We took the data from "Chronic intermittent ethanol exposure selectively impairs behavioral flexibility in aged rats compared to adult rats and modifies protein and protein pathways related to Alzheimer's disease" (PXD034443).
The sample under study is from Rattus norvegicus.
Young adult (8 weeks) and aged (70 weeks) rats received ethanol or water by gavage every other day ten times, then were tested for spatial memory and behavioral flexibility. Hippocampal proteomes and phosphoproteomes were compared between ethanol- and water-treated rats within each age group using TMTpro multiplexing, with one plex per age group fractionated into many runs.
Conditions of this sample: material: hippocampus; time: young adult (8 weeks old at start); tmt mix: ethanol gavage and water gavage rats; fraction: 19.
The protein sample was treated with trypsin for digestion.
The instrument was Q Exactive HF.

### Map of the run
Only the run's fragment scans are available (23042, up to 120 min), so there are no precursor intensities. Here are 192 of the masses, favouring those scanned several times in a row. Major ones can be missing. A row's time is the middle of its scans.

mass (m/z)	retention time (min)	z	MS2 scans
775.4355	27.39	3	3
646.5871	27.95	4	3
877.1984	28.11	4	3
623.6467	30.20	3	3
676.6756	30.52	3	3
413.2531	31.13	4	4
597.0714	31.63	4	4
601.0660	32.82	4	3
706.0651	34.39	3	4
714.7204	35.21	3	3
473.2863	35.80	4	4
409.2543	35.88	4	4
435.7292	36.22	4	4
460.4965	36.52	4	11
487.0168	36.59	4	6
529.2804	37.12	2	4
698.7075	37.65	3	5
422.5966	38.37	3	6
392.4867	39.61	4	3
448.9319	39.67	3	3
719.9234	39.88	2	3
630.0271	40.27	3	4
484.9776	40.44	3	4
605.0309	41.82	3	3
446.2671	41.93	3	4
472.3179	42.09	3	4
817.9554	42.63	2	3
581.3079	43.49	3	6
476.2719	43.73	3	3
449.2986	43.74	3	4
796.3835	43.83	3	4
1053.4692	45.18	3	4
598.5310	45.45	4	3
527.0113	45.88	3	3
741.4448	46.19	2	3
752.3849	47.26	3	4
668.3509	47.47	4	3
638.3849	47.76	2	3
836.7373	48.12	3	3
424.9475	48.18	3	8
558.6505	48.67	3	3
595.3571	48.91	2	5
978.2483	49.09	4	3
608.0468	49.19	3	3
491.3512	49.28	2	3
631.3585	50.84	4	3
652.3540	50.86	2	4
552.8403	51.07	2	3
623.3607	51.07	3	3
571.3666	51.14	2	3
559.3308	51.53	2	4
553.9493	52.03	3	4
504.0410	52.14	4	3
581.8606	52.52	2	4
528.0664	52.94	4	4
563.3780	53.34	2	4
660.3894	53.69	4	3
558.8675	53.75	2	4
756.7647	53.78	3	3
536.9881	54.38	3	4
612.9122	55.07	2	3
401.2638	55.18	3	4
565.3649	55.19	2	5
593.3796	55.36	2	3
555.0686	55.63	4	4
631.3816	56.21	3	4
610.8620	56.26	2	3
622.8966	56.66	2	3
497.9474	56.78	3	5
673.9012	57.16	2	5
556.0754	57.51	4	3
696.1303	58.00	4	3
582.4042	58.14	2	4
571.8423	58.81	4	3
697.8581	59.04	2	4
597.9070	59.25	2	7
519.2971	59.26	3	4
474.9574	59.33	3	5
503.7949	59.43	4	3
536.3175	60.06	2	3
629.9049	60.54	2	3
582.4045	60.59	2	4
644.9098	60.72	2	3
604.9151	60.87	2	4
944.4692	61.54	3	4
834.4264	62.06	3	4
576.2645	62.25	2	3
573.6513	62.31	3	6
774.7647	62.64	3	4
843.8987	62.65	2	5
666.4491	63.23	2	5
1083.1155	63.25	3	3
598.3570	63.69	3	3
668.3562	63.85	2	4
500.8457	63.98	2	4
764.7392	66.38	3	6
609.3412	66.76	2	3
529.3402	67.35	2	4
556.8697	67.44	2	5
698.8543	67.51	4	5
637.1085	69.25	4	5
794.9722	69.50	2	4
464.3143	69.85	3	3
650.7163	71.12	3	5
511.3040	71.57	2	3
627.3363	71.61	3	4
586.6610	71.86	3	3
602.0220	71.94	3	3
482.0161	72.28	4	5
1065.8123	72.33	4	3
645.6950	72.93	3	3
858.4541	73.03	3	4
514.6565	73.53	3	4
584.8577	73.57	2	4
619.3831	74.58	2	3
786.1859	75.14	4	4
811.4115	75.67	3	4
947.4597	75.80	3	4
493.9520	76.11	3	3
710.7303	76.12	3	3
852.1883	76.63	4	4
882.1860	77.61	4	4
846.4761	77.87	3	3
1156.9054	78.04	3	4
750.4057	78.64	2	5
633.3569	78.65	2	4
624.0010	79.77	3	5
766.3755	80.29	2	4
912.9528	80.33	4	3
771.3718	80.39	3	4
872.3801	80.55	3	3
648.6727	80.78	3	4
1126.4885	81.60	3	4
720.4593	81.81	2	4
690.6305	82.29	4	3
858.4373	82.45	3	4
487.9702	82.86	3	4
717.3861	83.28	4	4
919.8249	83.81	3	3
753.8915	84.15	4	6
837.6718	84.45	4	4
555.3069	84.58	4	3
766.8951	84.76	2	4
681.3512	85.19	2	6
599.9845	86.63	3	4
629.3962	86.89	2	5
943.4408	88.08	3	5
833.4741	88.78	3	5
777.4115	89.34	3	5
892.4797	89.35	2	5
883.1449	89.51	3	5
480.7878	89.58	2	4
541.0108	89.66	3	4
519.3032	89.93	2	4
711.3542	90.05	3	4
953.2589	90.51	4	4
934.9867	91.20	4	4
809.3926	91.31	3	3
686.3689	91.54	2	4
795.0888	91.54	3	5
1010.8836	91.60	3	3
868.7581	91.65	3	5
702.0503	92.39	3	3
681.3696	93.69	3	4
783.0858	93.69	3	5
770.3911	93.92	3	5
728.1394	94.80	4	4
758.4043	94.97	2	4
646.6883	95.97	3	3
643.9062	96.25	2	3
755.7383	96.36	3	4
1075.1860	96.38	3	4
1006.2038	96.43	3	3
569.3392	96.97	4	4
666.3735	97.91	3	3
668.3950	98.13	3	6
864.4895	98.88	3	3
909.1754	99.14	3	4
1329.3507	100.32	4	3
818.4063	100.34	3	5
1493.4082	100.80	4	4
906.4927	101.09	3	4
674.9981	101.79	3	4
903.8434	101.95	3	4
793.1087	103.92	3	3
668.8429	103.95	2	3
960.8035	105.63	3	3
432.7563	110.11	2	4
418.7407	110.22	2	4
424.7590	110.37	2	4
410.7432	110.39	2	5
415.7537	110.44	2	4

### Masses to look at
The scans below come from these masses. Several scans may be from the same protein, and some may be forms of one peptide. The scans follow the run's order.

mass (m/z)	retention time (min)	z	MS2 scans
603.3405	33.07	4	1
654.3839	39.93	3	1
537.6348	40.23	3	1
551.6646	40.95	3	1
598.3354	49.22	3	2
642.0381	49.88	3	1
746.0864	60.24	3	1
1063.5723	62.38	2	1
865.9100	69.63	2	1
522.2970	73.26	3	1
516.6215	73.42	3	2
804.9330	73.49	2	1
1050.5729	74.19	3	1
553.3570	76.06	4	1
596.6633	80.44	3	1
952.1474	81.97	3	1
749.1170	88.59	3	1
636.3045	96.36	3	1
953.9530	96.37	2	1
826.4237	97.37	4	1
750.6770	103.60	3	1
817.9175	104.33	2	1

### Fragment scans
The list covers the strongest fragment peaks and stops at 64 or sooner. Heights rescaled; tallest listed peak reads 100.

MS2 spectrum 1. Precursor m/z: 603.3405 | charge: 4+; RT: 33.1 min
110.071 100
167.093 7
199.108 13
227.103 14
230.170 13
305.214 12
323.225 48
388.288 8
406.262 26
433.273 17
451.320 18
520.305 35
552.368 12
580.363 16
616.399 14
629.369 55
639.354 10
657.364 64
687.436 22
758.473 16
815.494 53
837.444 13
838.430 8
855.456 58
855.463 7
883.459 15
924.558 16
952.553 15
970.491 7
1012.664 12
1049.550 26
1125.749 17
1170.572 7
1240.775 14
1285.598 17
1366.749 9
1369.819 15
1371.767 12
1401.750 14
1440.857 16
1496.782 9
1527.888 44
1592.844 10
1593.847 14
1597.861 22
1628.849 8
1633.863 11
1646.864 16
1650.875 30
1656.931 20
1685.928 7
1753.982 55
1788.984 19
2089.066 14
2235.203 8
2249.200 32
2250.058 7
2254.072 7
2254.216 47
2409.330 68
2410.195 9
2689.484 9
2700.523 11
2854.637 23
Peptide call: [+304.2071]-QSHPESAEDLK[+304.2071]EK[+304.2071]
Confidence in the match: firm, 99%
From: Spectrin alpha chain, non-erythrocytic 1 (Sptan1, P16086)
Peak assignments: 110.071 (imm(H)), 657.364 (b3), 1753.982 (y10), 629.369 (a3), 1527.888 (y8), 520.305 (b2), 1656.931 (y9), 451.320 (y1), 433.273 (b1), 1125.749 (y4), 1285.598 (b9), 1440.857 (y7), 580.363 (y2), 883.459 (b5), 1369.819 (y6), 1240.775 (y5), 227.103 (internal-PE), 199.108 (internal-PE-CO), 305.214 (cleaved tag), 1012.664 (y3), 639.354 (b3-H2O), 1170.572 (b8), 855.463 (a5), 970.491 (b6)

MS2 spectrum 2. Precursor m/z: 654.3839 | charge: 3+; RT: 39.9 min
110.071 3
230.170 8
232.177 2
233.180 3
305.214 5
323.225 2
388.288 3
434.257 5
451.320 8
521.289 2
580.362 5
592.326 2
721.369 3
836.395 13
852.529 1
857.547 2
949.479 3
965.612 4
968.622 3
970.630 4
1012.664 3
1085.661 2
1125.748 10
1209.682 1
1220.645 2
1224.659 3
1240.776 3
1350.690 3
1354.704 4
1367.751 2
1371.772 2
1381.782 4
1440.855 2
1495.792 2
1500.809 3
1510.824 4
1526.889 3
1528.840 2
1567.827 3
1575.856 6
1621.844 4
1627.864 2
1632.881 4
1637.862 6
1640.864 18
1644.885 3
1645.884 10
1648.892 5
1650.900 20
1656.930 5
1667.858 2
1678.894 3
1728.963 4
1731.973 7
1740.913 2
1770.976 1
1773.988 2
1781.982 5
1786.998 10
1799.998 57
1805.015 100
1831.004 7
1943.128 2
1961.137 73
Relative to scan 1, the neutral mass is about 449.20 Da lighter. The peaks in common include that scan's y1, y2, y3, y4, y5 and y7. Moved by the same mass: scan 1's b5 to 434.257 (b1 here), b6 to 521.289 (b2 here), b8 to 721.369 (b4 here), b9 to 836.395 (b5 here).
Peptide call: [+304.2071]-ESAEDLK[+304.2071]EK[+304.2071]
Confidence in the match: good, 90%
From: Spectrin alpha chain, non-erythrocytic 1 (Sptan1, P16086)
Peak assignments: 1961.137 (p), 836.395 (b5), 1125.748 (y4), 451.320 (y1), 434.257 (b1), 580.362 (y2), 305.214 (cleaved tag), 1510.824 (b8), 1381.782 (b7), 1012.664 (y3), 949.479 (b6), 721.369 (b4), 1240.776 (y5), 521.289 (b2), 1440.855 (y7), 592.326 (b3)

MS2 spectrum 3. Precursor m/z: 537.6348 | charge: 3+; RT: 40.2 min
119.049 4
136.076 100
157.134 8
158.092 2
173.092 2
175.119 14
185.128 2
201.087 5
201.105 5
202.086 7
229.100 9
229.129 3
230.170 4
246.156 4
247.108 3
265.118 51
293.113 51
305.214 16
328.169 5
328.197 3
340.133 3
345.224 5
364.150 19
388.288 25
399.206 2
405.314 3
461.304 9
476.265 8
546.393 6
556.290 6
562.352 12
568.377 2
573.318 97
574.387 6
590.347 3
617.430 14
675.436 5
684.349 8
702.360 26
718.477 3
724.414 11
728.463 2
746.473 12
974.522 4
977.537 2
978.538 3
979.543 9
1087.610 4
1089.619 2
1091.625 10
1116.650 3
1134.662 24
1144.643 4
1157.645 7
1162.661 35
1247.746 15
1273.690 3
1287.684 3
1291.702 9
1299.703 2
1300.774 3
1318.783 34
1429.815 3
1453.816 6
Peptide call: YEALK[+304.2071]EPMVAR
Confidence in the match: firm, 99%
From: Spectrin alpha chain, non-erythrocytic 1 (Sptan1, P16086)
Peak assignments: 136.076 (imm(Y)), 573.318 (y5), 265.118 (a2), 293.113 (b2), 1318.783 (y9), 702.360 (y6), 1134.662 (y7), 364.150 (b3), 305.214 (cleaved tag), 1247.746 (y8), 617.430 (internal-ALK[+304.2071]), 175.119 (y1), 562.352 (internal-K[+304.2071]E), 746.473 (internal-EALK[+304.2071]), 724.414 (y10(2+)), 229.100 (internal-PM), 157.134 (internal-AL-CO), 476.265 (y4), 684.349 (y6-H2O), 556.290 (y5-NH3), 546.393 (internal-LK[+304.2071]), 201.105 (internal-PM-CO), 345.224 (y3), 328.169 (internal-PMV), 675.436 (internal-LK[+304.2071]E), 201.087 (internal-EA), 246.156 (y2), 328.197 (y3-NH3), 1116.650 (y7-H2O), 229.129 (y2-NH3), 1300.774 (y9-H2O), 1429.815 (y10-H2O), 158.092 (y1-NH3), 185.128 (internal-AL), 173.092 (internal-EA-CO), 399.206 (internal-PMVA)

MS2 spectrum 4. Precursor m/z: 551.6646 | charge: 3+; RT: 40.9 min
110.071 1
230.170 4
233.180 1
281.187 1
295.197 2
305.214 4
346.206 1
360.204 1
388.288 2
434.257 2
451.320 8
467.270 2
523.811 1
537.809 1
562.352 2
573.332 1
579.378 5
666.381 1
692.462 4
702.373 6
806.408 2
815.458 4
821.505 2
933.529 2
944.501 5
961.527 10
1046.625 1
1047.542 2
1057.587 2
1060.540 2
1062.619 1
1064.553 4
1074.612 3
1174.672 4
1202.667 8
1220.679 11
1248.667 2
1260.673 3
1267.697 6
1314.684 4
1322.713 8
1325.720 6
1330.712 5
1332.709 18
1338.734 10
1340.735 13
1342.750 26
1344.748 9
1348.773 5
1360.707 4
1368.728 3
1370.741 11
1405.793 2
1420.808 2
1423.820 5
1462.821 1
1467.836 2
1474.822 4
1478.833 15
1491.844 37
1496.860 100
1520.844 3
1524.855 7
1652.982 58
Peptide call: [+304.2071]-ERELELQK[+304.2071]
Confidence in the match: good, 90%
From: Spectrin alpha chain, non-erythrocytic 1 (Sptan1, P16086)
Peak assignments: 1652.982 (p), 961.527 (b5), 451.320 (y1), 1202.667 (b7), 702.373 (b3-NH3), 944.501 (b5-NH3), 579.378 (y2), 1174.672 (a7), 692.462 (y3), 815.458 (b4-NH3), 305.214 (cleaved tag), 1074.612 (b6), 434.257 (b1), 933.529 (a5), 821.505 (y4), 1057.587 (b6-NH3), 537.809 (b6(2+)), 573.332 (b2-NH3), 523.811 (y6-NH3(2+)), 360.204 (b3(2+))

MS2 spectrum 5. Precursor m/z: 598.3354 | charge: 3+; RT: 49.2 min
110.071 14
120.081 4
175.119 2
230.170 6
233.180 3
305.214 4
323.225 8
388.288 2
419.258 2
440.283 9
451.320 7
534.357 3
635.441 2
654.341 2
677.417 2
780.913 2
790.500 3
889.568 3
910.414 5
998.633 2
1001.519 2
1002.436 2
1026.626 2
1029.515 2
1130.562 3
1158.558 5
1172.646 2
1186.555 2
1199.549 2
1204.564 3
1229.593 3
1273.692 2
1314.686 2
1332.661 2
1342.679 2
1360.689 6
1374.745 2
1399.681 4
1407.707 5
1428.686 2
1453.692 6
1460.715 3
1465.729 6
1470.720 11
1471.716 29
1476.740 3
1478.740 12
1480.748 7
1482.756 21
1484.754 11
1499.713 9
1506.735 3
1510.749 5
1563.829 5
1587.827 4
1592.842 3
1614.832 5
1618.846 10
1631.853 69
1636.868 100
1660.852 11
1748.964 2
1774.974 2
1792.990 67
Peptide call: [+304.2071]-NTTGVTEEALK[+304.2071] with a sodium ion in place of a proton (+21.982 Da) (unlocalised)
Confidence in the match: tentative, 40%
From: Spectrin alpha chain, non-erythrocytic 1 (Sptan1, P16086), if the peptide is right
Peak assignments: 1792.990 (p), 451.320 (y1), 1158.558 (b8), 305.214 (cleaved tag), 1130.562 (a8), 1229.593 (b9), 1172.646 (y8), 635.441 (y3), 1374.745 (y10), 1029.515 (b7), 1001.519 (a7), 1273.692 (y9), 1342.679 (b10), 419.258 (b1), 1314.686 (a10)

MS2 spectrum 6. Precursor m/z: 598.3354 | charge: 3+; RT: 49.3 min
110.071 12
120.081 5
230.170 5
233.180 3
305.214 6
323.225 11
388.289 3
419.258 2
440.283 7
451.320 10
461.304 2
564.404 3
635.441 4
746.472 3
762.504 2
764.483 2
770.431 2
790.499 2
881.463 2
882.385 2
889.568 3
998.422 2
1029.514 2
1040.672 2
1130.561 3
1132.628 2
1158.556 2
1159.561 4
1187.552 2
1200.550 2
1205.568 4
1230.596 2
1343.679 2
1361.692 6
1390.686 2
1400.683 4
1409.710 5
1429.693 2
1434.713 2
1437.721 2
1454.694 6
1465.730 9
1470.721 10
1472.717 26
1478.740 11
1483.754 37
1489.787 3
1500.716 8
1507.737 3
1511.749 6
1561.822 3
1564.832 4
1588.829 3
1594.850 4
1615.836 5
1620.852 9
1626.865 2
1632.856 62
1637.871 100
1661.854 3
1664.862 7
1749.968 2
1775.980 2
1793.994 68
Peptide call: [+304.2071]-NTTGVTEEALK[+304.2071] + a sodium ion in place of a proton (+21.982 Da) (site open)
Confidence in the match: tentative, 40%
From: Spectrin alpha chain, non-erythrocytic 1 (Sptan1, P16086), if the peptide is right
Peak assignments: 451.320 (y1), 305.214 (cleaved tag), 635.441 (y3), 1130.561 (a8), 564.404 (y2), 746.472 (y4-H2O), 419.258 (b1), 1158.556 (b8), 1029.514 (b7), 764.483 (y4)

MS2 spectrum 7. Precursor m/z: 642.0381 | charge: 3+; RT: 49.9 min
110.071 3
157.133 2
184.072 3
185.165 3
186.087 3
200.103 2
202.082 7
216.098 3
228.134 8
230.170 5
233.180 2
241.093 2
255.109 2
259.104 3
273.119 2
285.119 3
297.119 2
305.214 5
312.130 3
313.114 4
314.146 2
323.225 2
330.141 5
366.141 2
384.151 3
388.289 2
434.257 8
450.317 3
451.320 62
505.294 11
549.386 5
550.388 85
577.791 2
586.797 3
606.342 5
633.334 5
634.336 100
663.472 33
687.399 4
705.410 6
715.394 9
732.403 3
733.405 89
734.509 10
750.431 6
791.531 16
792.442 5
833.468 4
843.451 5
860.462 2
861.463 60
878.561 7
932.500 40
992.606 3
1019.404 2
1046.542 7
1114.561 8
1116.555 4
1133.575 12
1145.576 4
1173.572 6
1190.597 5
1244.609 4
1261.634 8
Peptide call: [+304.2071]-EAEVQANSGAIVK[+304.2071]
Confidence in the match: firm, 99%
From: Spectrin alpha chain, non-erythrocytic 1 (Sptan1, P16086)
Peak assignments: 634.336 (b3), 733.405 (b4), 550.388 (y2), 451.320 (y1), 861.463 (b5), 932.500 (b6), 663.472 (y3), 791.531 (y5), 1133.575 (b8), 505.294 (b2), 734.509 (y4), 715.394 (b4-H2O), 434.257 (b1), 228.134 (internal-VQ), 1261.634 (b10), 878.561 (y6), 1046.542 (b7), 202.082 (internal-NS), 705.410 (a4), 1173.572 (b9-NH3), 843.451 (b5-H2O), 1190.597 (b9), 330.141 (internal-ANSG), 606.342 (a3), 305.214 (cleaved tag), 833.468 (a5), 1244.609 (b10-NH3), 1116.555 (b8-NH3), 259.104 (internal-NSG), 184.072 (internal-NS-H2O), 992.606 (y7), 186.087 (internal-AN), 216.098 (internal-SGA), 255.109 (internal-ANS-H2O), 314.146 (internal-QAN), 200.103 (internal-QA), 273.119 (internal-ANS), 241.093 (internal-NSG-H2O)

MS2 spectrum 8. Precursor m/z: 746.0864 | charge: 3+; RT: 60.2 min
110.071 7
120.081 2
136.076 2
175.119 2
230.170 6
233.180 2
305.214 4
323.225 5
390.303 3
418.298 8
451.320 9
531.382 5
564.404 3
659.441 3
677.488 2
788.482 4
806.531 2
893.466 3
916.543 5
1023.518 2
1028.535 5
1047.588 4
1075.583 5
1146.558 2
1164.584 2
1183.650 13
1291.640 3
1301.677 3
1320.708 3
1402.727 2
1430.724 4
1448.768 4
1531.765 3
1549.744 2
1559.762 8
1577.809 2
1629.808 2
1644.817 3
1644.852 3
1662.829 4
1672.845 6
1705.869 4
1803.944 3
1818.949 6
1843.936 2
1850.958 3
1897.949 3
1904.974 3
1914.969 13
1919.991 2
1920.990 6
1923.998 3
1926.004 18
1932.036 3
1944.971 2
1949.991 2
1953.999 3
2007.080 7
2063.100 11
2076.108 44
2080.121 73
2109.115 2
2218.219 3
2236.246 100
Peptide call: [+304.2071]-LIQEQHPEEELIK[+304.2071] with a sodium ion in place of a proton (+21.982 Da); the site is not settled
Confidence in the match: good, 90%
From: Spectrin alpha chain, non-erythrocytic 1 (Sptan1, P16086)
Peak assignments: 2236.246 (p), 1183.650 (y7), 451.320 (y1), 1559.762 (b10), 418.298 (b1), 110.071 (imm(H)), 1672.845 (b11), 1818.949 (y12), 531.382 (b2), 916.543 (b5), 305.214 (cleaved tag), 788.482 (b4), 1705.869 (y11), 1430.724 (b9), 1448.768 (y9), 1531.765 (a10), 659.441 (b3), 893.466 (b12(2+)), 564.404 (y2), 1320.708 (y8), 390.303 (a1), 1301.677 (b8), 1644.852 (a11), 677.488 (y3), 1577.809 (y10), 1402.727 (a9), 806.531 (y4)

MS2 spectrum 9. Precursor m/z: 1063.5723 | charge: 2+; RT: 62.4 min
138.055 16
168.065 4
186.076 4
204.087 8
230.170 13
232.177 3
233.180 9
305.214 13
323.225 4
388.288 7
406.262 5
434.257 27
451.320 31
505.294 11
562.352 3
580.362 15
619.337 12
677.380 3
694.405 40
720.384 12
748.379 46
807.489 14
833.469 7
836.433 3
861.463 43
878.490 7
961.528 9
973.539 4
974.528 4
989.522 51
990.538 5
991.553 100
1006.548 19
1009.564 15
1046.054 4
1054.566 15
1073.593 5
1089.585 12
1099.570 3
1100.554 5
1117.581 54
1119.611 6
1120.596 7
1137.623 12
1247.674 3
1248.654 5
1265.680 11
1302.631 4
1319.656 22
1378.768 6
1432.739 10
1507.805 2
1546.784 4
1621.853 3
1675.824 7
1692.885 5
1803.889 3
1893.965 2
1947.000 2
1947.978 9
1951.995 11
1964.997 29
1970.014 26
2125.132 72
Peptide call: [+304.2071]-EANELQQW[+15.9949]INEK[+304.2071]
Confidence in the match: good, 90%
From: Spectrin alpha chain, non-erythrocytic 1 (Sptan1, P16086)
Peak assignments: 991.553 (y5-H2O), 1117.581 (b7), 989.522 (b6), 748.379 (b4), 861.463 (b5), 694.405 (y3), 451.320 (y1), 434.257 (b1), 1319.656 (b8), 580.362 (y2), 1054.566 (p-H2O(2+)), 1009.564 (y5), 807.489 (y4), 305.214 (cleaved tag), 619.337 (b3), 1137.623 (y6), 1089.585 (a7), 720.384 (a4), 505.294 (b2), 1265.680 (y7), 1432.739 (b9), 961.528 (a6), 833.469 (a5), 1675.824 (b11), 1120.596 (y6-NH3), 1119.611 (y6-H2O), 1378.768 (y8), 406.262 (a1), 1692.885 (y11), 1100.554 (b7-NH3), 1248.654 (y7-NH3), 1546.784 (b10), 1302.631 (b8-NH3), 1247.674 (y7-H2O), 1621.853 (y10), 562.352 (y2-H2O), 677.380 (y3-NH3), 1099.570 (b7-H2O), 1507.805 (y9)

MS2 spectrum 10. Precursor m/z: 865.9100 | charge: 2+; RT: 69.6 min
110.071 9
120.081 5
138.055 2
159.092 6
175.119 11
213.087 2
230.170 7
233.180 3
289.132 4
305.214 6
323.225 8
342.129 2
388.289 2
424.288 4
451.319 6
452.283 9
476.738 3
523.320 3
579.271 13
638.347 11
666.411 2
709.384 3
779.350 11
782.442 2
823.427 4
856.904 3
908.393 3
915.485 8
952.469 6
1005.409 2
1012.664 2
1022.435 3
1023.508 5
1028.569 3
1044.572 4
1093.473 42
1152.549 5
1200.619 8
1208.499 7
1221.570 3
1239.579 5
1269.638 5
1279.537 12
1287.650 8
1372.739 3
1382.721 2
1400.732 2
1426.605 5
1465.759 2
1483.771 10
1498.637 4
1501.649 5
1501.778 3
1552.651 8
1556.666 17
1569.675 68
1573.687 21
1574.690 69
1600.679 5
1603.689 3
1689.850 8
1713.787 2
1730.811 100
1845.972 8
Peptide call: [+304.2071]-FADANEAESWMR
Confidence in the match: firm, 99%
From: Spectrin alpha chain, non-erythrocytic 1 (Sptan1, P16086)
Peak assignments: 1730.811 (p), 1093.473 (y9), 579.271 (y4), 1279.537 (y11), 779.350 (y6), 175.119 (y1), 638.347 (b3), 452.283 (b1), 1208.499 (y10), 305.214 (cleaved tag), 159.092 (imm(W)), 952.469 (b6), 1152.549 (b8), 1023.508 (b7), 120.081 (imm(F)), 1239.579 (b9), 823.427 (b5), 424.288 (a1), 289.132 (y2-NH3), 1221.570 (b9-H2O), 523.320 (b2), 709.384 (b4), 1022.435 (y8), 908.393 (y7), 856.904 (p-H2O(2+)), 1005.409 (y8-NH3)

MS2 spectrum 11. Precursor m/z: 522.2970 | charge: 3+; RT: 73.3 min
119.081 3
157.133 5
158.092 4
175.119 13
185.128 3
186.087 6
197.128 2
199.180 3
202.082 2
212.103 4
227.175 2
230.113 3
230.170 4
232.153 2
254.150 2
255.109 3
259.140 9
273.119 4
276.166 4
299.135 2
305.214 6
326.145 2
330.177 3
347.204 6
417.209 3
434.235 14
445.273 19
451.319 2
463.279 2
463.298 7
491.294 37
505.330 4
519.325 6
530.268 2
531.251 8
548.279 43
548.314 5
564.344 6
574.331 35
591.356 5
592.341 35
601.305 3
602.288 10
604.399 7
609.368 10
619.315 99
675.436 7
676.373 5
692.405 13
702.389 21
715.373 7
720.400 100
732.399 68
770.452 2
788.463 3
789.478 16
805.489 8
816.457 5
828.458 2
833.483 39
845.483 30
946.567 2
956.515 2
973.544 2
Peptide call: [+304.2071]-WTQLLANSATR
Confidence in the match: firm, 99%
From: Spectrin alpha chain, non-erythrocytic 1 (Sptan1, P16086)
Peak assignments: 720.400 (b3), 619.315 (y6), 732.399 (y7), 548.279 (y5), 833.483 (b4), 491.294 (b1), 574.331 (b2-H2O), 592.341 (b2), 845.483 (y8), 702.389 (b3-H2O), 434.235 (y4), 175.119 (y1), 692.405 (a3), 602.288 (y6-NH3), 259.140 (y2-NH3), 531.251 (y5-NH3), 805.489 (a4), 463.298 (a1), 715.373 (y7-NH3), 564.344 (a2), 305.214 (cleaved tag), 347.204 (y3), 186.087 (internal-AN), 157.133 (internal-LA-CO), 816.457 (b4-NH3), 158.092 (y1-NH3), 273.119 (internal-ANS), 276.166 (y2), 212.103 (internal-TQ-H2O), 255.109 (internal-ANS-H2O), 330.177 (y3-NH3), 230.113 (internal-TQ), 199.180 (internal-LL-CO), 601.305 (y6-H2O), 185.128 (internal-LA), 417.209 (y4-NH3), 828.458 (y8-NH3), 946.567 (b5), 956.515 (y9-NH3), 202.082 (internal-NS), 227.175 (internal-LL), 530.268 (y5-H2O), 973.544 (y9)

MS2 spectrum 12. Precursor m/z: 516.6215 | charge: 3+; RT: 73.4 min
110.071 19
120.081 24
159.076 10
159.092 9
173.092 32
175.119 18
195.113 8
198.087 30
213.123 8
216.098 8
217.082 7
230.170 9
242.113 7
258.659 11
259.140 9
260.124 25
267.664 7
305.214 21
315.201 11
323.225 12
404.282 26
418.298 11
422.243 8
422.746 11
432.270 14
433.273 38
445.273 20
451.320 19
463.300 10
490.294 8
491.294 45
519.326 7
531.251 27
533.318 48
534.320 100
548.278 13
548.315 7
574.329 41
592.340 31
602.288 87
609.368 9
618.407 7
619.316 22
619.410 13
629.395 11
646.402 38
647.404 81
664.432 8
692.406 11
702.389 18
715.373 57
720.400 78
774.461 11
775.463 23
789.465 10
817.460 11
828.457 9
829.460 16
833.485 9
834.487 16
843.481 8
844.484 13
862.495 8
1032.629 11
Peptide call: no reliable match

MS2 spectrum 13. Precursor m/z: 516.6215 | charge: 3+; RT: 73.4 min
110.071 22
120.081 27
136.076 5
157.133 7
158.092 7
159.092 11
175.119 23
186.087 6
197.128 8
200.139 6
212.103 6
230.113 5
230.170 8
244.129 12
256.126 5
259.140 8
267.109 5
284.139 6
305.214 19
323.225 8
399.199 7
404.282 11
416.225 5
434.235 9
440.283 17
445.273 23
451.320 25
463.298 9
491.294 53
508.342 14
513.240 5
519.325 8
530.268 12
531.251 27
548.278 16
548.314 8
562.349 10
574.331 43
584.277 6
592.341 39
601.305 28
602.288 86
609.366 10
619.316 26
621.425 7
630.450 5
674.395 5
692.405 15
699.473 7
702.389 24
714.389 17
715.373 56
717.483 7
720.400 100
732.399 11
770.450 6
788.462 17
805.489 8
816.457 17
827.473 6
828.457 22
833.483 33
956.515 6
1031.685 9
Peptide call: unidentified

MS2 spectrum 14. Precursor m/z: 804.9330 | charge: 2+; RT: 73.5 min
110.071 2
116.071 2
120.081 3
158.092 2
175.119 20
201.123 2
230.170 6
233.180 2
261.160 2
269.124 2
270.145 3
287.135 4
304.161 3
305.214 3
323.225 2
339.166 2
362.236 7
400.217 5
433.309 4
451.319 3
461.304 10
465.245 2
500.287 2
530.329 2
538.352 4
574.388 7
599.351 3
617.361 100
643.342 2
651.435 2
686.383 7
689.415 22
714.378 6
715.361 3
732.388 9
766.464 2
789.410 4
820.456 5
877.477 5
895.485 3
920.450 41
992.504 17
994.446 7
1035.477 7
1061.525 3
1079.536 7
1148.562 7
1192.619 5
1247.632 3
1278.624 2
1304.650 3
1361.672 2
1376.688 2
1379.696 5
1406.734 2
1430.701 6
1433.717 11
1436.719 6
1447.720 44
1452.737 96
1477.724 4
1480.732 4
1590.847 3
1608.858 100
Peptide call: [+304.2071]-GVIDMGN[+0.9840]SLIER
Confidence in the match: firm, 99%
From: Spectrin alpha chain, non-erythrocytic 1 (Sptan1, P16086)
Peak assignments: 1608.858 (p), 617.361 (y5), 920.450 (y8), 689.415 (b4), 175.119 (y1), 992.504 (b7), 461.304 (b2), 732.388 (y6), 1035.477 (y9), 1079.536 (b8), 362.236 (b1), 574.388 (b3), 1148.562 (y10), 714.378 (y6-H2O), 820.456 (b5), 877.477 (b6), 1192.619 (b9), 400.217 (y3-NH3), 789.410 (y7), 433.309 (a2), 287.135 (y2-NH3), 1061.525 (b8-H2O), 1247.632 (y11), 305.214 (cleaved tag), 599.351 (y5-H2O), 304.161 (y2), 715.361 (y6-NH3), 530.329 (y4), 158.092 (y1-NH3), 201.123 (internal-SL)

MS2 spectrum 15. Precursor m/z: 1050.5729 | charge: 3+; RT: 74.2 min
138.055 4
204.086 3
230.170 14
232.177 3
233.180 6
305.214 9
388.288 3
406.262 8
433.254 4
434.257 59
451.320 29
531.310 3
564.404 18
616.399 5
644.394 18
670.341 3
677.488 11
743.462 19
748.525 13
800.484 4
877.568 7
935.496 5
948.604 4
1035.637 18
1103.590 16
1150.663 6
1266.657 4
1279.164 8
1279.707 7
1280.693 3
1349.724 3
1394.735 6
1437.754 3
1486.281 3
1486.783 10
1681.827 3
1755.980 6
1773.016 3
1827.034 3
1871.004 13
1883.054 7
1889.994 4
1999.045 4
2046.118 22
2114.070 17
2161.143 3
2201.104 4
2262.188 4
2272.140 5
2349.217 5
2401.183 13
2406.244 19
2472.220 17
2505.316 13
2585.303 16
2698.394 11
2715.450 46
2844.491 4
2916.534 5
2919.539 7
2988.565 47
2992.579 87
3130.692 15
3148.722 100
Peptide call: [+304.2071]-EPIVGSTDYGK[+304.2071]DEDSAEALLK[+304.2071]
Confidence in the match: firm, 99%
From: Spectrin alpha chain, non-erythrocytic 1 (Sptan1, P16086)
Peak assignments: 434.257 (b1), 451.320 (y1), 743.462 (b4), 1035.637 (y7), 644.394 (b3), 564.404 (y2), 1103.590 (b8), 748.525 (y4), 1871.004 (b12), 677.488 (y3), 305.214 (cleaved tag), 406.262 (a1), 877.568 (y5), 1279.707 (y9), 1150.663 (y8), 1755.980 (b11), 1394.735 (y10), 616.399 (a3), 948.604 (y6), 800.484 (b5), 1266.657 (b9), 531.310 (b2), 1349.724 (y20-H2O(2+)), 1827.034 (y11)

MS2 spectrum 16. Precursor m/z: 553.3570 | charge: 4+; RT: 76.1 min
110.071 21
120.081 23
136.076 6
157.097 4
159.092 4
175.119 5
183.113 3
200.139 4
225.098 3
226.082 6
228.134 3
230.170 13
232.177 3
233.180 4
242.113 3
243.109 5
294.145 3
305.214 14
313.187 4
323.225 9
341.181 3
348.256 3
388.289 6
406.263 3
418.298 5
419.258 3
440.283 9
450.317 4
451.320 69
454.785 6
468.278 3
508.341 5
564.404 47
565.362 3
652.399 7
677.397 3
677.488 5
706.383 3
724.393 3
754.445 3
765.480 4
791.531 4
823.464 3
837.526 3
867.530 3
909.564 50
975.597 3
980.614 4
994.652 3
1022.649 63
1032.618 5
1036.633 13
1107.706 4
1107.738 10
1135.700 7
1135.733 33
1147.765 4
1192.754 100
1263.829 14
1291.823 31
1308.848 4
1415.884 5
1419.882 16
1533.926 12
Peptide call: [+304.2071]-GK[+304.2071]DLIGVQNLLK[+304.2071]
Confidence in the match: firm, 99%
From: Spectrin alpha chain, non-erythrocytic 1 (Sptan1, P16086)
Peak assignments: 1192.754 (b6), 451.320 (y1), 1022.649 (b4), 909.564 (b3), 564.404 (y2), 1135.733 (b5), 1291.823 (b7), 1419.882 (b8), 305.214 (cleaved tag), 1263.829 (a7), 1533.926 (b9), 1107.738 (a5), 243.109 (internal-QN), 677.488 (y3), 157.097 (internal-GV), 200.139 (internal-VQ-CO), 791.531 (y4), 994.652 (a4), 228.134 (internal-VQ)

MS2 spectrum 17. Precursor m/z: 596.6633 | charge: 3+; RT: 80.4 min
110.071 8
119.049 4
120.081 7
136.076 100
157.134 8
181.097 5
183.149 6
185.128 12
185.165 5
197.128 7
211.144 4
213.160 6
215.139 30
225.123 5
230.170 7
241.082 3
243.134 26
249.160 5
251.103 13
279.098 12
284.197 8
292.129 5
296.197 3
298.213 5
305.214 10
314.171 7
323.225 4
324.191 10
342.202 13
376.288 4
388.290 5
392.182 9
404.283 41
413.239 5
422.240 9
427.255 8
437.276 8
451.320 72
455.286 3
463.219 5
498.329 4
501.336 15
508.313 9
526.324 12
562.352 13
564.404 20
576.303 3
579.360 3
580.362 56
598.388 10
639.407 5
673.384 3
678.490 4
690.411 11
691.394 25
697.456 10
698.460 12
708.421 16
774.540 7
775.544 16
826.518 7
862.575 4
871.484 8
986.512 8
Peptide call: ELVLALYDYQEK[+304.2071]
Confidence in the match: firm, 99%
From: Spectrin alpha chain, non-erythrocytic 1 (Sptan1, P16086)
Peak assignments: 136.076 (imm(Y)), 451.320 (y1), 580.362 (y2), 215.139 (a2), 243.134 (b2), 691.394 (y3-NH3), 708.421 (y3), 342.202 (b3), 562.352 (y2-H2O), 251.103 (internal-YD-CO), 279.098 (internal-YD), 185.128 (internal-LA), 526.324 (b5), 690.411 (y3-H2O), 324.191 (b3-H2O), 305.214 (cleaved tag), 508.313 (b5-H2O), 392.182 (internal-LYD), 437.276 (b4-H2O), 986.512 (y5), 284.197 (internal-VLA), 157.134 (internal-LA-CO), 871.484 (y4), 213.160 (internal-LV), 225.123 (b2-H2O), 463.219 (internal-ALYD), 292.129 (internal-YQ), 185.165 (internal-LV-CO), 639.407 (b6), 298.213 (internal-LAL), 498.329 (a5), 455.286 (b4)

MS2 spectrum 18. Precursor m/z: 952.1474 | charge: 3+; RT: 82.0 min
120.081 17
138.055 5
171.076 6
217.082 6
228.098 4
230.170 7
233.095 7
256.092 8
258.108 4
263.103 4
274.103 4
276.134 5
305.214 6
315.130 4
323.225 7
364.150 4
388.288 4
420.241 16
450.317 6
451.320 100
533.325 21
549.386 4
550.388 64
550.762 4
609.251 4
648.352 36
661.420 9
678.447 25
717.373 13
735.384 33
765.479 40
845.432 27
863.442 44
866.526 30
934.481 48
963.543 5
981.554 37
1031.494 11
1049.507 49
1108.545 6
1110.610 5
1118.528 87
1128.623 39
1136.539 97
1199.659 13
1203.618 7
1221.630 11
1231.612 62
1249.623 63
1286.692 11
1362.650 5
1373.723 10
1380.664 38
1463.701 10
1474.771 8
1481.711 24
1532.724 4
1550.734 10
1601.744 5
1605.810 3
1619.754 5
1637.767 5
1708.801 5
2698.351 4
Peptide call: [+304.2071]-DLN[+0.9840]SQADSLMTSSAFDTSQVK[+304.2071]
Confidence in the match: firm, 99%
From: Spectrin alpha chain, non-erythrocytic 1 (Sptan1, P16086)
Peak assignments: 451.320 (y1), 1136.539 (b8), 1118.528 (b8-H2O), 550.388 (y2), 1249.623 (b9), 1231.612 (b9-H2O), 1049.507 (b7), 934.481 (b6), 863.442 (b5), 765.479 (y4), 1128.623 (y7), 1380.664 (b10), 981.554 (y6), 648.352 (b3), 735.384 (b4), 866.526 (y5), 845.432 (b5-H2O), 678.447 (y3), 1481.711 (b11), 533.325 (b2), 120.081 (imm(F)), 420.241 (b1), 1199.659 (y8), 717.373 (b4-H2O), 1286.692 (y9), 1221.630 (a9), 1031.494 (b7-H2O), 1463.701 (b11-H2O), 1550.734 (b12-H2O), 1373.723 (y10), 661.420 (y3-NH3), 1474.771 (y11), 256.092 (internal-ADS-H2O), 233.095 (internal-MT), 305.214 (cleaved tag), 217.082 (internal-DT), 1108.545 (a8), 1110.610 (y7-H2O), 1637.767 (b13-H2O), 963.543 (y6-H2O), 1362.650 (b10-H2O), 1708.801 (b14-H2O), 364.150 (internal-FDT), 263.103 (internal-FD), 315.130 (internal-QAD), 274.103 (internal-ADS), 1605.810 (y12)

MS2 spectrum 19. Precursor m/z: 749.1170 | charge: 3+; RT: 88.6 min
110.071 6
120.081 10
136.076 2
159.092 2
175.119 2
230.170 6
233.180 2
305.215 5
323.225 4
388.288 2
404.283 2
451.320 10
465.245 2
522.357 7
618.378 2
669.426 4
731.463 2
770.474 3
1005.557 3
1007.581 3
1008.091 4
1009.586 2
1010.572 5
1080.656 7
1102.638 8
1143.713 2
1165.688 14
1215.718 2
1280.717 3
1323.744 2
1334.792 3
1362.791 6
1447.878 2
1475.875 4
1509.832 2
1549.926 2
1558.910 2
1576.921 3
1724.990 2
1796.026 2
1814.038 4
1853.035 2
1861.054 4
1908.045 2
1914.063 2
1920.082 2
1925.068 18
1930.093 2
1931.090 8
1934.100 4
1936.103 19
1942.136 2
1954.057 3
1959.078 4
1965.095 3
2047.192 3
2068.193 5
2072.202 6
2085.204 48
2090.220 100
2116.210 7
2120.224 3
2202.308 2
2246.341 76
Peptide call: [+304.2071]-K[+304.2071]VEDLFLTFAK[+304.2071] + a sodium ion in place of a proton (+21.982 Da) (site open)
Confidence in the match: tentative, 40%
From: Spectrin alpha chain, non-erythrocytic 1 (Sptan1, P16086), if the peptide is right
Peak assignments: 451.320 (y1), 120.081 (imm(F)), 1102.638 (b4), 522.357 (y2), 1362.791 (b6), 305.215 (cleaved tag), 1475.875 (b7), 669.426 (y3), 1334.792 (a6), 770.474 (y4), 1280.717 (y8), 1576.921 (b8), 1447.878 (a7), 1143.713 (y7), 1558.910 (b8-H2O), 1215.718 (b5)

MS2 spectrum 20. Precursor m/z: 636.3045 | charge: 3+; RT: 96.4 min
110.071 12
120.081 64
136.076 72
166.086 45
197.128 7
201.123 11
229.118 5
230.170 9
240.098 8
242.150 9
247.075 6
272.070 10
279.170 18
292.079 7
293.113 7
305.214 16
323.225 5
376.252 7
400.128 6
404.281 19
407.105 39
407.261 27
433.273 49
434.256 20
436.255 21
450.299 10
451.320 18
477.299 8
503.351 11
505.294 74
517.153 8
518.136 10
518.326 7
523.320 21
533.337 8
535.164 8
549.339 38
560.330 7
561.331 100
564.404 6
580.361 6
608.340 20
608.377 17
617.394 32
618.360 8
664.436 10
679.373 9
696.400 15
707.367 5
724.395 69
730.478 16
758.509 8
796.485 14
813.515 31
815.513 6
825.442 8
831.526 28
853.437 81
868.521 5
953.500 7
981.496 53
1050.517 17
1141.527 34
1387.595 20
Peptide call: [+304.2071]-QQYEQC[+57.0215]MDLQLF
Confidence in the match: firm, 99%
From: Spectrin alpha chain, non-erythrocytic 1 (Sptan1, P16086)
Peak assignments: 561.331 (b2), 853.437 (b4), 136.076 (imm(Y)), 724.395 (b3), 120.081 (imm(F)), 981.496 (b5), 433.273 (b1), 166.086 (y1), 407.105 (internal-C[+57.0215]MD), 1141.527 (b6), 1387.595 (b8), 279.170 (y2), 305.214 (cleaved tag), 696.400 (a3), 201.123 (internal-DL-CO), 242.150 (internal-LQ), 825.442 (a4), 533.337 (a2), 535.164 (internal-QC[+57.0215]MD), 292.079 (internal-C[+57.0215]M), 293.113 (internal-YE), 953.500 (a5), 247.075 (internal-MD), 707.367 (b3-NH3), 229.118 (internal-DL)

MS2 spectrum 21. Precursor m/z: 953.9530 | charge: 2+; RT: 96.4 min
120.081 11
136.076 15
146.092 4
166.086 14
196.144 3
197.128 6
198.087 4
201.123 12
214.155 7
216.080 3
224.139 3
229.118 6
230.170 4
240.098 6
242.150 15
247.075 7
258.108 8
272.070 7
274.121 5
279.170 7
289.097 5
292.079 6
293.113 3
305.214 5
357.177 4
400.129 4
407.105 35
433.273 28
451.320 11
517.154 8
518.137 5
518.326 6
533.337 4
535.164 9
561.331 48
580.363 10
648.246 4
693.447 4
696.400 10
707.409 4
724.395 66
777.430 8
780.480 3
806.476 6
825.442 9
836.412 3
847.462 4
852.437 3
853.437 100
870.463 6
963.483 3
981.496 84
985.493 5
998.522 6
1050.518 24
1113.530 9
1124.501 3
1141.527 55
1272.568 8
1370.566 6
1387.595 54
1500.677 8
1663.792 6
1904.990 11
Same neutral mass as scan 20, at another charge and at about the same time. The peaks in common include scan 20's b2, b3, b4, b5, b6, b8, y1 and y2.
Peptide call: [+304.2071]-QQYEQC[+57.0215]MDLQLF
Confidence in the match: firm, 99%
From: Spectrin alpha chain, non-erythrocytic 1 (Sptan1, P16086)
Peak assignments: 853.437 (b4), 981.496 (b5), 724.395 (b3), 1141.527 (b6), 1387.595 (b8), 561.331 (b2), 407.105 (internal-C[+57.0215]MD), 433.273 (b1), 136.076 (imm(Y)), 242.150 (internal-LQ), 166.086 (y1), 201.123 (internal-DL-CO), 120.081 (imm(F)), 696.400 (a3), 825.442 (a4), 535.164 (internal-QC[+57.0215]MD), 1113.530 (a6), 1272.568 (b7), 258.108 (internal-EQ), 1500.677 (b9), 214.155 (internal-LQ-CO), 279.170 (y2), 247.075 (internal-MD), 292.079 (internal-C[+57.0215]M), 240.098 (internal-EQ-H2O), 229.118 (internal-DL), 1370.566 (b8-NH3), 289.097 (internal-QC[+57.0215]), 305.214 (cleaved tag), 357.177 (internal-DLQ), 533.337 (a2), 293.113 (internal-YE), 836.412 (b4-NH3), 963.483 (b5-H2O), 1124.501 (b6-NH3)

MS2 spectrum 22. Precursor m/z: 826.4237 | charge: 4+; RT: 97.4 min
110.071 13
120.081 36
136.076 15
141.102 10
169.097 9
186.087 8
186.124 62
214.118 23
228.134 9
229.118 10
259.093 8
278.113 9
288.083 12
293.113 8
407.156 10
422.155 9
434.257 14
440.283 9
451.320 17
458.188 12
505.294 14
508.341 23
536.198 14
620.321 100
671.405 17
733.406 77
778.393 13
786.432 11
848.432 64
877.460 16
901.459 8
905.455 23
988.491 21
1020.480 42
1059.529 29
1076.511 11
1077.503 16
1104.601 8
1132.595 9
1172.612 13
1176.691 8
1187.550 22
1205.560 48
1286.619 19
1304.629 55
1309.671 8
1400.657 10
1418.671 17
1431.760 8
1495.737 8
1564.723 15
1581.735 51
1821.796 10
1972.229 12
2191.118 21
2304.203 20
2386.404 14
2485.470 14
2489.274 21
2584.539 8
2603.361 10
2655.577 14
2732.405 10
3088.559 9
Peptide call: [+304.2071]-NVEDIELWLYEVEGHLASDDYGK[+304.2071]
Confidence in the match: good, 90%
From: Spectrin alpha chain, non-erythrocytic 1 (Sptan1, P16086)
Peak assignments: 1059.529 (y7), 508.341 (y2), 988.491 (y6), 671.405 (y3), 451.320 (y1), 136.076 (imm(Y)), 110.071 (imm(H)), 1172.612 (y8), 786.432 (y4), 1309.671 (y9), 901.459 (y5), 1495.737 (y11)

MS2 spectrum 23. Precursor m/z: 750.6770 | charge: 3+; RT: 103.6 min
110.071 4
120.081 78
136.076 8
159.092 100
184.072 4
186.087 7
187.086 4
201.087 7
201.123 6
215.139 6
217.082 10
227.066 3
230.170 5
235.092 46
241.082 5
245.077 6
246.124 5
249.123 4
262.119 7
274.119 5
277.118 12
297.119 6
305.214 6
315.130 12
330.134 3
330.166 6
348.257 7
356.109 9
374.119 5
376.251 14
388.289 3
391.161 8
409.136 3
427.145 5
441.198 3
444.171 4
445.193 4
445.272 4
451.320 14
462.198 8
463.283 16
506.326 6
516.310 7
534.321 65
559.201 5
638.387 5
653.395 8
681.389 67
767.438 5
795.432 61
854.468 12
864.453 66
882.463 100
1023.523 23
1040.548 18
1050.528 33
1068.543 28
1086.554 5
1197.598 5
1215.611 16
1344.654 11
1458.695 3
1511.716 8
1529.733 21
Peptide call: [+304.2071]-ASAFNSWFENAEEDLTD
Confidence in the match: firm, 99%
From: Spectrin alpha chain, non-erythrocytic 1 (Sptan1, P16086)
Peak assignments: 159.092 (imm(W)), 882.463 (b6), 120.081 (imm(F)), 681.389 (b4), 864.453 (b6-H2O), 534.321 (b3), 795.432 (b5), 235.092 (y2), 1050.528 (b7-H2O), 1068.543 (b7), 1529.733 (b11), 1040.548 (a7), 463.283 (b2), 1215.611 (b8), 376.251 (b1), 854.468 (a6), 277.118 (internal-FE), 315.130 (internal-ENA), 1344.654 (b9), 217.082 (y2-H2O), 356.109 (internal-EED-H2O), 1511.716 (b11-H2O), 391.161 (internal-FEN), 653.395 (a4), 462.198 (internal-FENA), 348.257 (a1), 516.310 (b3-H2O), 186.087 (internal-NA), 262.119 (internal-FN), 201.087 (internal-AE), 330.166 (y3-H2O), 245.077 (internal-ED), 506.326 (a3), 297.119 (internal-ENA-H2O), 215.139 (internal-LT), 305.214 (cleaved tag), 246.124 (internal-SW-CO), 374.119 (internal-EED), 274.119 (internal-SW), 1197.598 (b8-H2O), 767.438 (a5), 249.123 (internal-FE-CO), 445.272 (b2-H2O), 445.193 (y4-H2O), 444.171 (internal-ENAE), 1458.695 (b10), 227.066 (internal-ED-H2O)

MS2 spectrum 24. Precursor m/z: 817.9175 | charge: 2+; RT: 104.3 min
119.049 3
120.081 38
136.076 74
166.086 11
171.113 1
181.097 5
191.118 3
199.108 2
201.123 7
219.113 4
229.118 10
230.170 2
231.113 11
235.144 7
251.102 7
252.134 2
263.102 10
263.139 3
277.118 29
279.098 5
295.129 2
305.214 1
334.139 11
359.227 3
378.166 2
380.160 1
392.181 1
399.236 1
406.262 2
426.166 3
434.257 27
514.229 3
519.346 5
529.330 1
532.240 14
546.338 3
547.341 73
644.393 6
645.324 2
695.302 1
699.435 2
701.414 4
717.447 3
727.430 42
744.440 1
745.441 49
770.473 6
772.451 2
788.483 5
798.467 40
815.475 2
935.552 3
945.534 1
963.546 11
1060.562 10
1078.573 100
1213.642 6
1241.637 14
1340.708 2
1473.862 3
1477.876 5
Peptide call: [+304.2071]-ELPTAFDYVEF
Confidence in the match: firm, 99%
From: Spectrin alpha chain, non-erythrocytic 1 (Sptan1, P16086)
Peak assignments: 1078.573 (b7), 136.076 (imm(Y)), 547.341 (b2), 745.441 (b4), 727.430 (b4-H2O), 798.467 (b5-H2O), 120.081 (imm(F)), 277.118 (y2-H2O), 434.257 (b1), 532.240 (internal-PTAFD), 1241.637 (b8), 166.086 (y1), 334.139 (internal-AFD), 963.546 (b6), 263.102 (internal-FD), 1060.562 (b7-H2O), 229.118 (internal-VE), 251.102 (internal-DY-CO), 235.144 (internal-YV-CO), 201.123 (internal-VE-CO), 1213.642 (a8), 644.393 (b3), 519.346 (a2), 279.098 (internal-DY), 181.097 (internal-PT-H2O), 219.113 (internal-AF), 191.118 (internal-AF-CO), 263.139 (internal-YV), 935.552 (a6), 426.166 (internal-FDY), 717.447 (a4), 295.129 (y2), 406.262 (a1), 199.108 (internal-PT), 378.166 (internal-DYV), 1340.708 (b9), 305.214 (cleaved tag), 695.302 (internal-PTAFDY), 171.113 (internal-PT-CO), 392.181 (internal-YVE), 529.330 (b2-H2O), 945.534 (b6-H2O)

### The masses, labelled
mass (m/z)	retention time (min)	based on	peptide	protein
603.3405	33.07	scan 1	[+304.2071]-QSHPESAEDLK[+304.2071]EK[+304.2071]	Sptan1
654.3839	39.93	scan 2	[+304.2071]-ESAEDLK[+304.2071]EK[+304.2071]	Sptan1
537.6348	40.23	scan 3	YEALK[+304.2071]EPMVAR	Sptan1
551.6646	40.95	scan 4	[+304.2071]-ERELELQK[+304.2071]	Sptan1
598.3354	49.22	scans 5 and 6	[+304.2071]-NTTGVTEEALK[+304.2071] and a sodium ion in place of a proton (+21.982 Da), position not fixed by the fragments (only a guess)	Sptan1, if the peptide is right
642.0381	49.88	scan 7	[+304.2071]-EAEVQANSGAIVK[+304.2071]	Sptan1
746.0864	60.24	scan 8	[+304.2071]-LIQEQHPEEELIK[+304.2071] with a sodium ion in place of a proton (+21.982 Da) (unlocalised)	Sptan1
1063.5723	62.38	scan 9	[+304.2071]-EANELQQW[+15.9949]INEK[+304.2071]	Sptan1
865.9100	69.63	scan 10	[+304.2071]-FADANEAESWMR	Sptan1
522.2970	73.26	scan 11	[+304.2071]-WTQLLANSATR	Sptan1
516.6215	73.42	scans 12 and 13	unlabelled	-
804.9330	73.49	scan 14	[+304.2071]-GVIDMGN[+0.9840]SLIER	Sptan1
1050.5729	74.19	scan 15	[+304.2071]-EPIVGSTDYGK[+304.2071]DEDSAEALLK[+304.2071]	Sptan1
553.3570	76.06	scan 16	[+304.2071]-GK[+304.2071]DLIGVQNLLK[+304.2071]	Sptan1
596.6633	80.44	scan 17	ELVLALYDYQEK[+304.2071]	Sptan1
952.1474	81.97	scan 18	[+304.2071]-DLN[+0.9840]SQADSLMTSSAFDTSQVK[+304.2071]	Sptan1
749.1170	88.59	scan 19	[+304.2071]-K[+304.2071]VEDLFLTFAK[+304.2071] plus a sodium ion in place of a proton (+21.982 Da), site not determined (only a guess)	Sptan1, if the peptide is right
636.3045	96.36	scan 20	[+304.2071]-QQYEQC[+57.0215]MDLQLF	Sptan1
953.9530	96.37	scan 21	[+304.2071]-QQYEQC[+57.0215]MDLQLF	Sptan1
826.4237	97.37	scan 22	[+304.2071]-NVEDIELWLYEVEGHLASDDYGK[+304.2071]	Sptan1
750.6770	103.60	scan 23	[+304.2071]-ASAFNSWFENAEEDLTD	Sptan1
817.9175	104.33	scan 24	[+304.2071]-ELPTAFDYVEF	Sptan1

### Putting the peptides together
- Scans 1, 2, 3, 4, 7, 8, 9, 10, 11, 14, 15, 16, 17, 18, 20, 21, 22, 23 and 24: 18 peptides of Spectrin alpha chain, non-erythrocytic 1 (Sptan1, P16086). These scans cover residues 89-101, 215-227, 461-472, 686-708, 766-776, 813-824, 896-907, 910-930, 970-981, 1099-1110, 1301-1313, 1608-1619, 1716-1736, 2065-2075, 2100-2116, 2188-2195 and 2455-2465 of its 2472 residues. Scans 5, 6 and 19 may belong here too.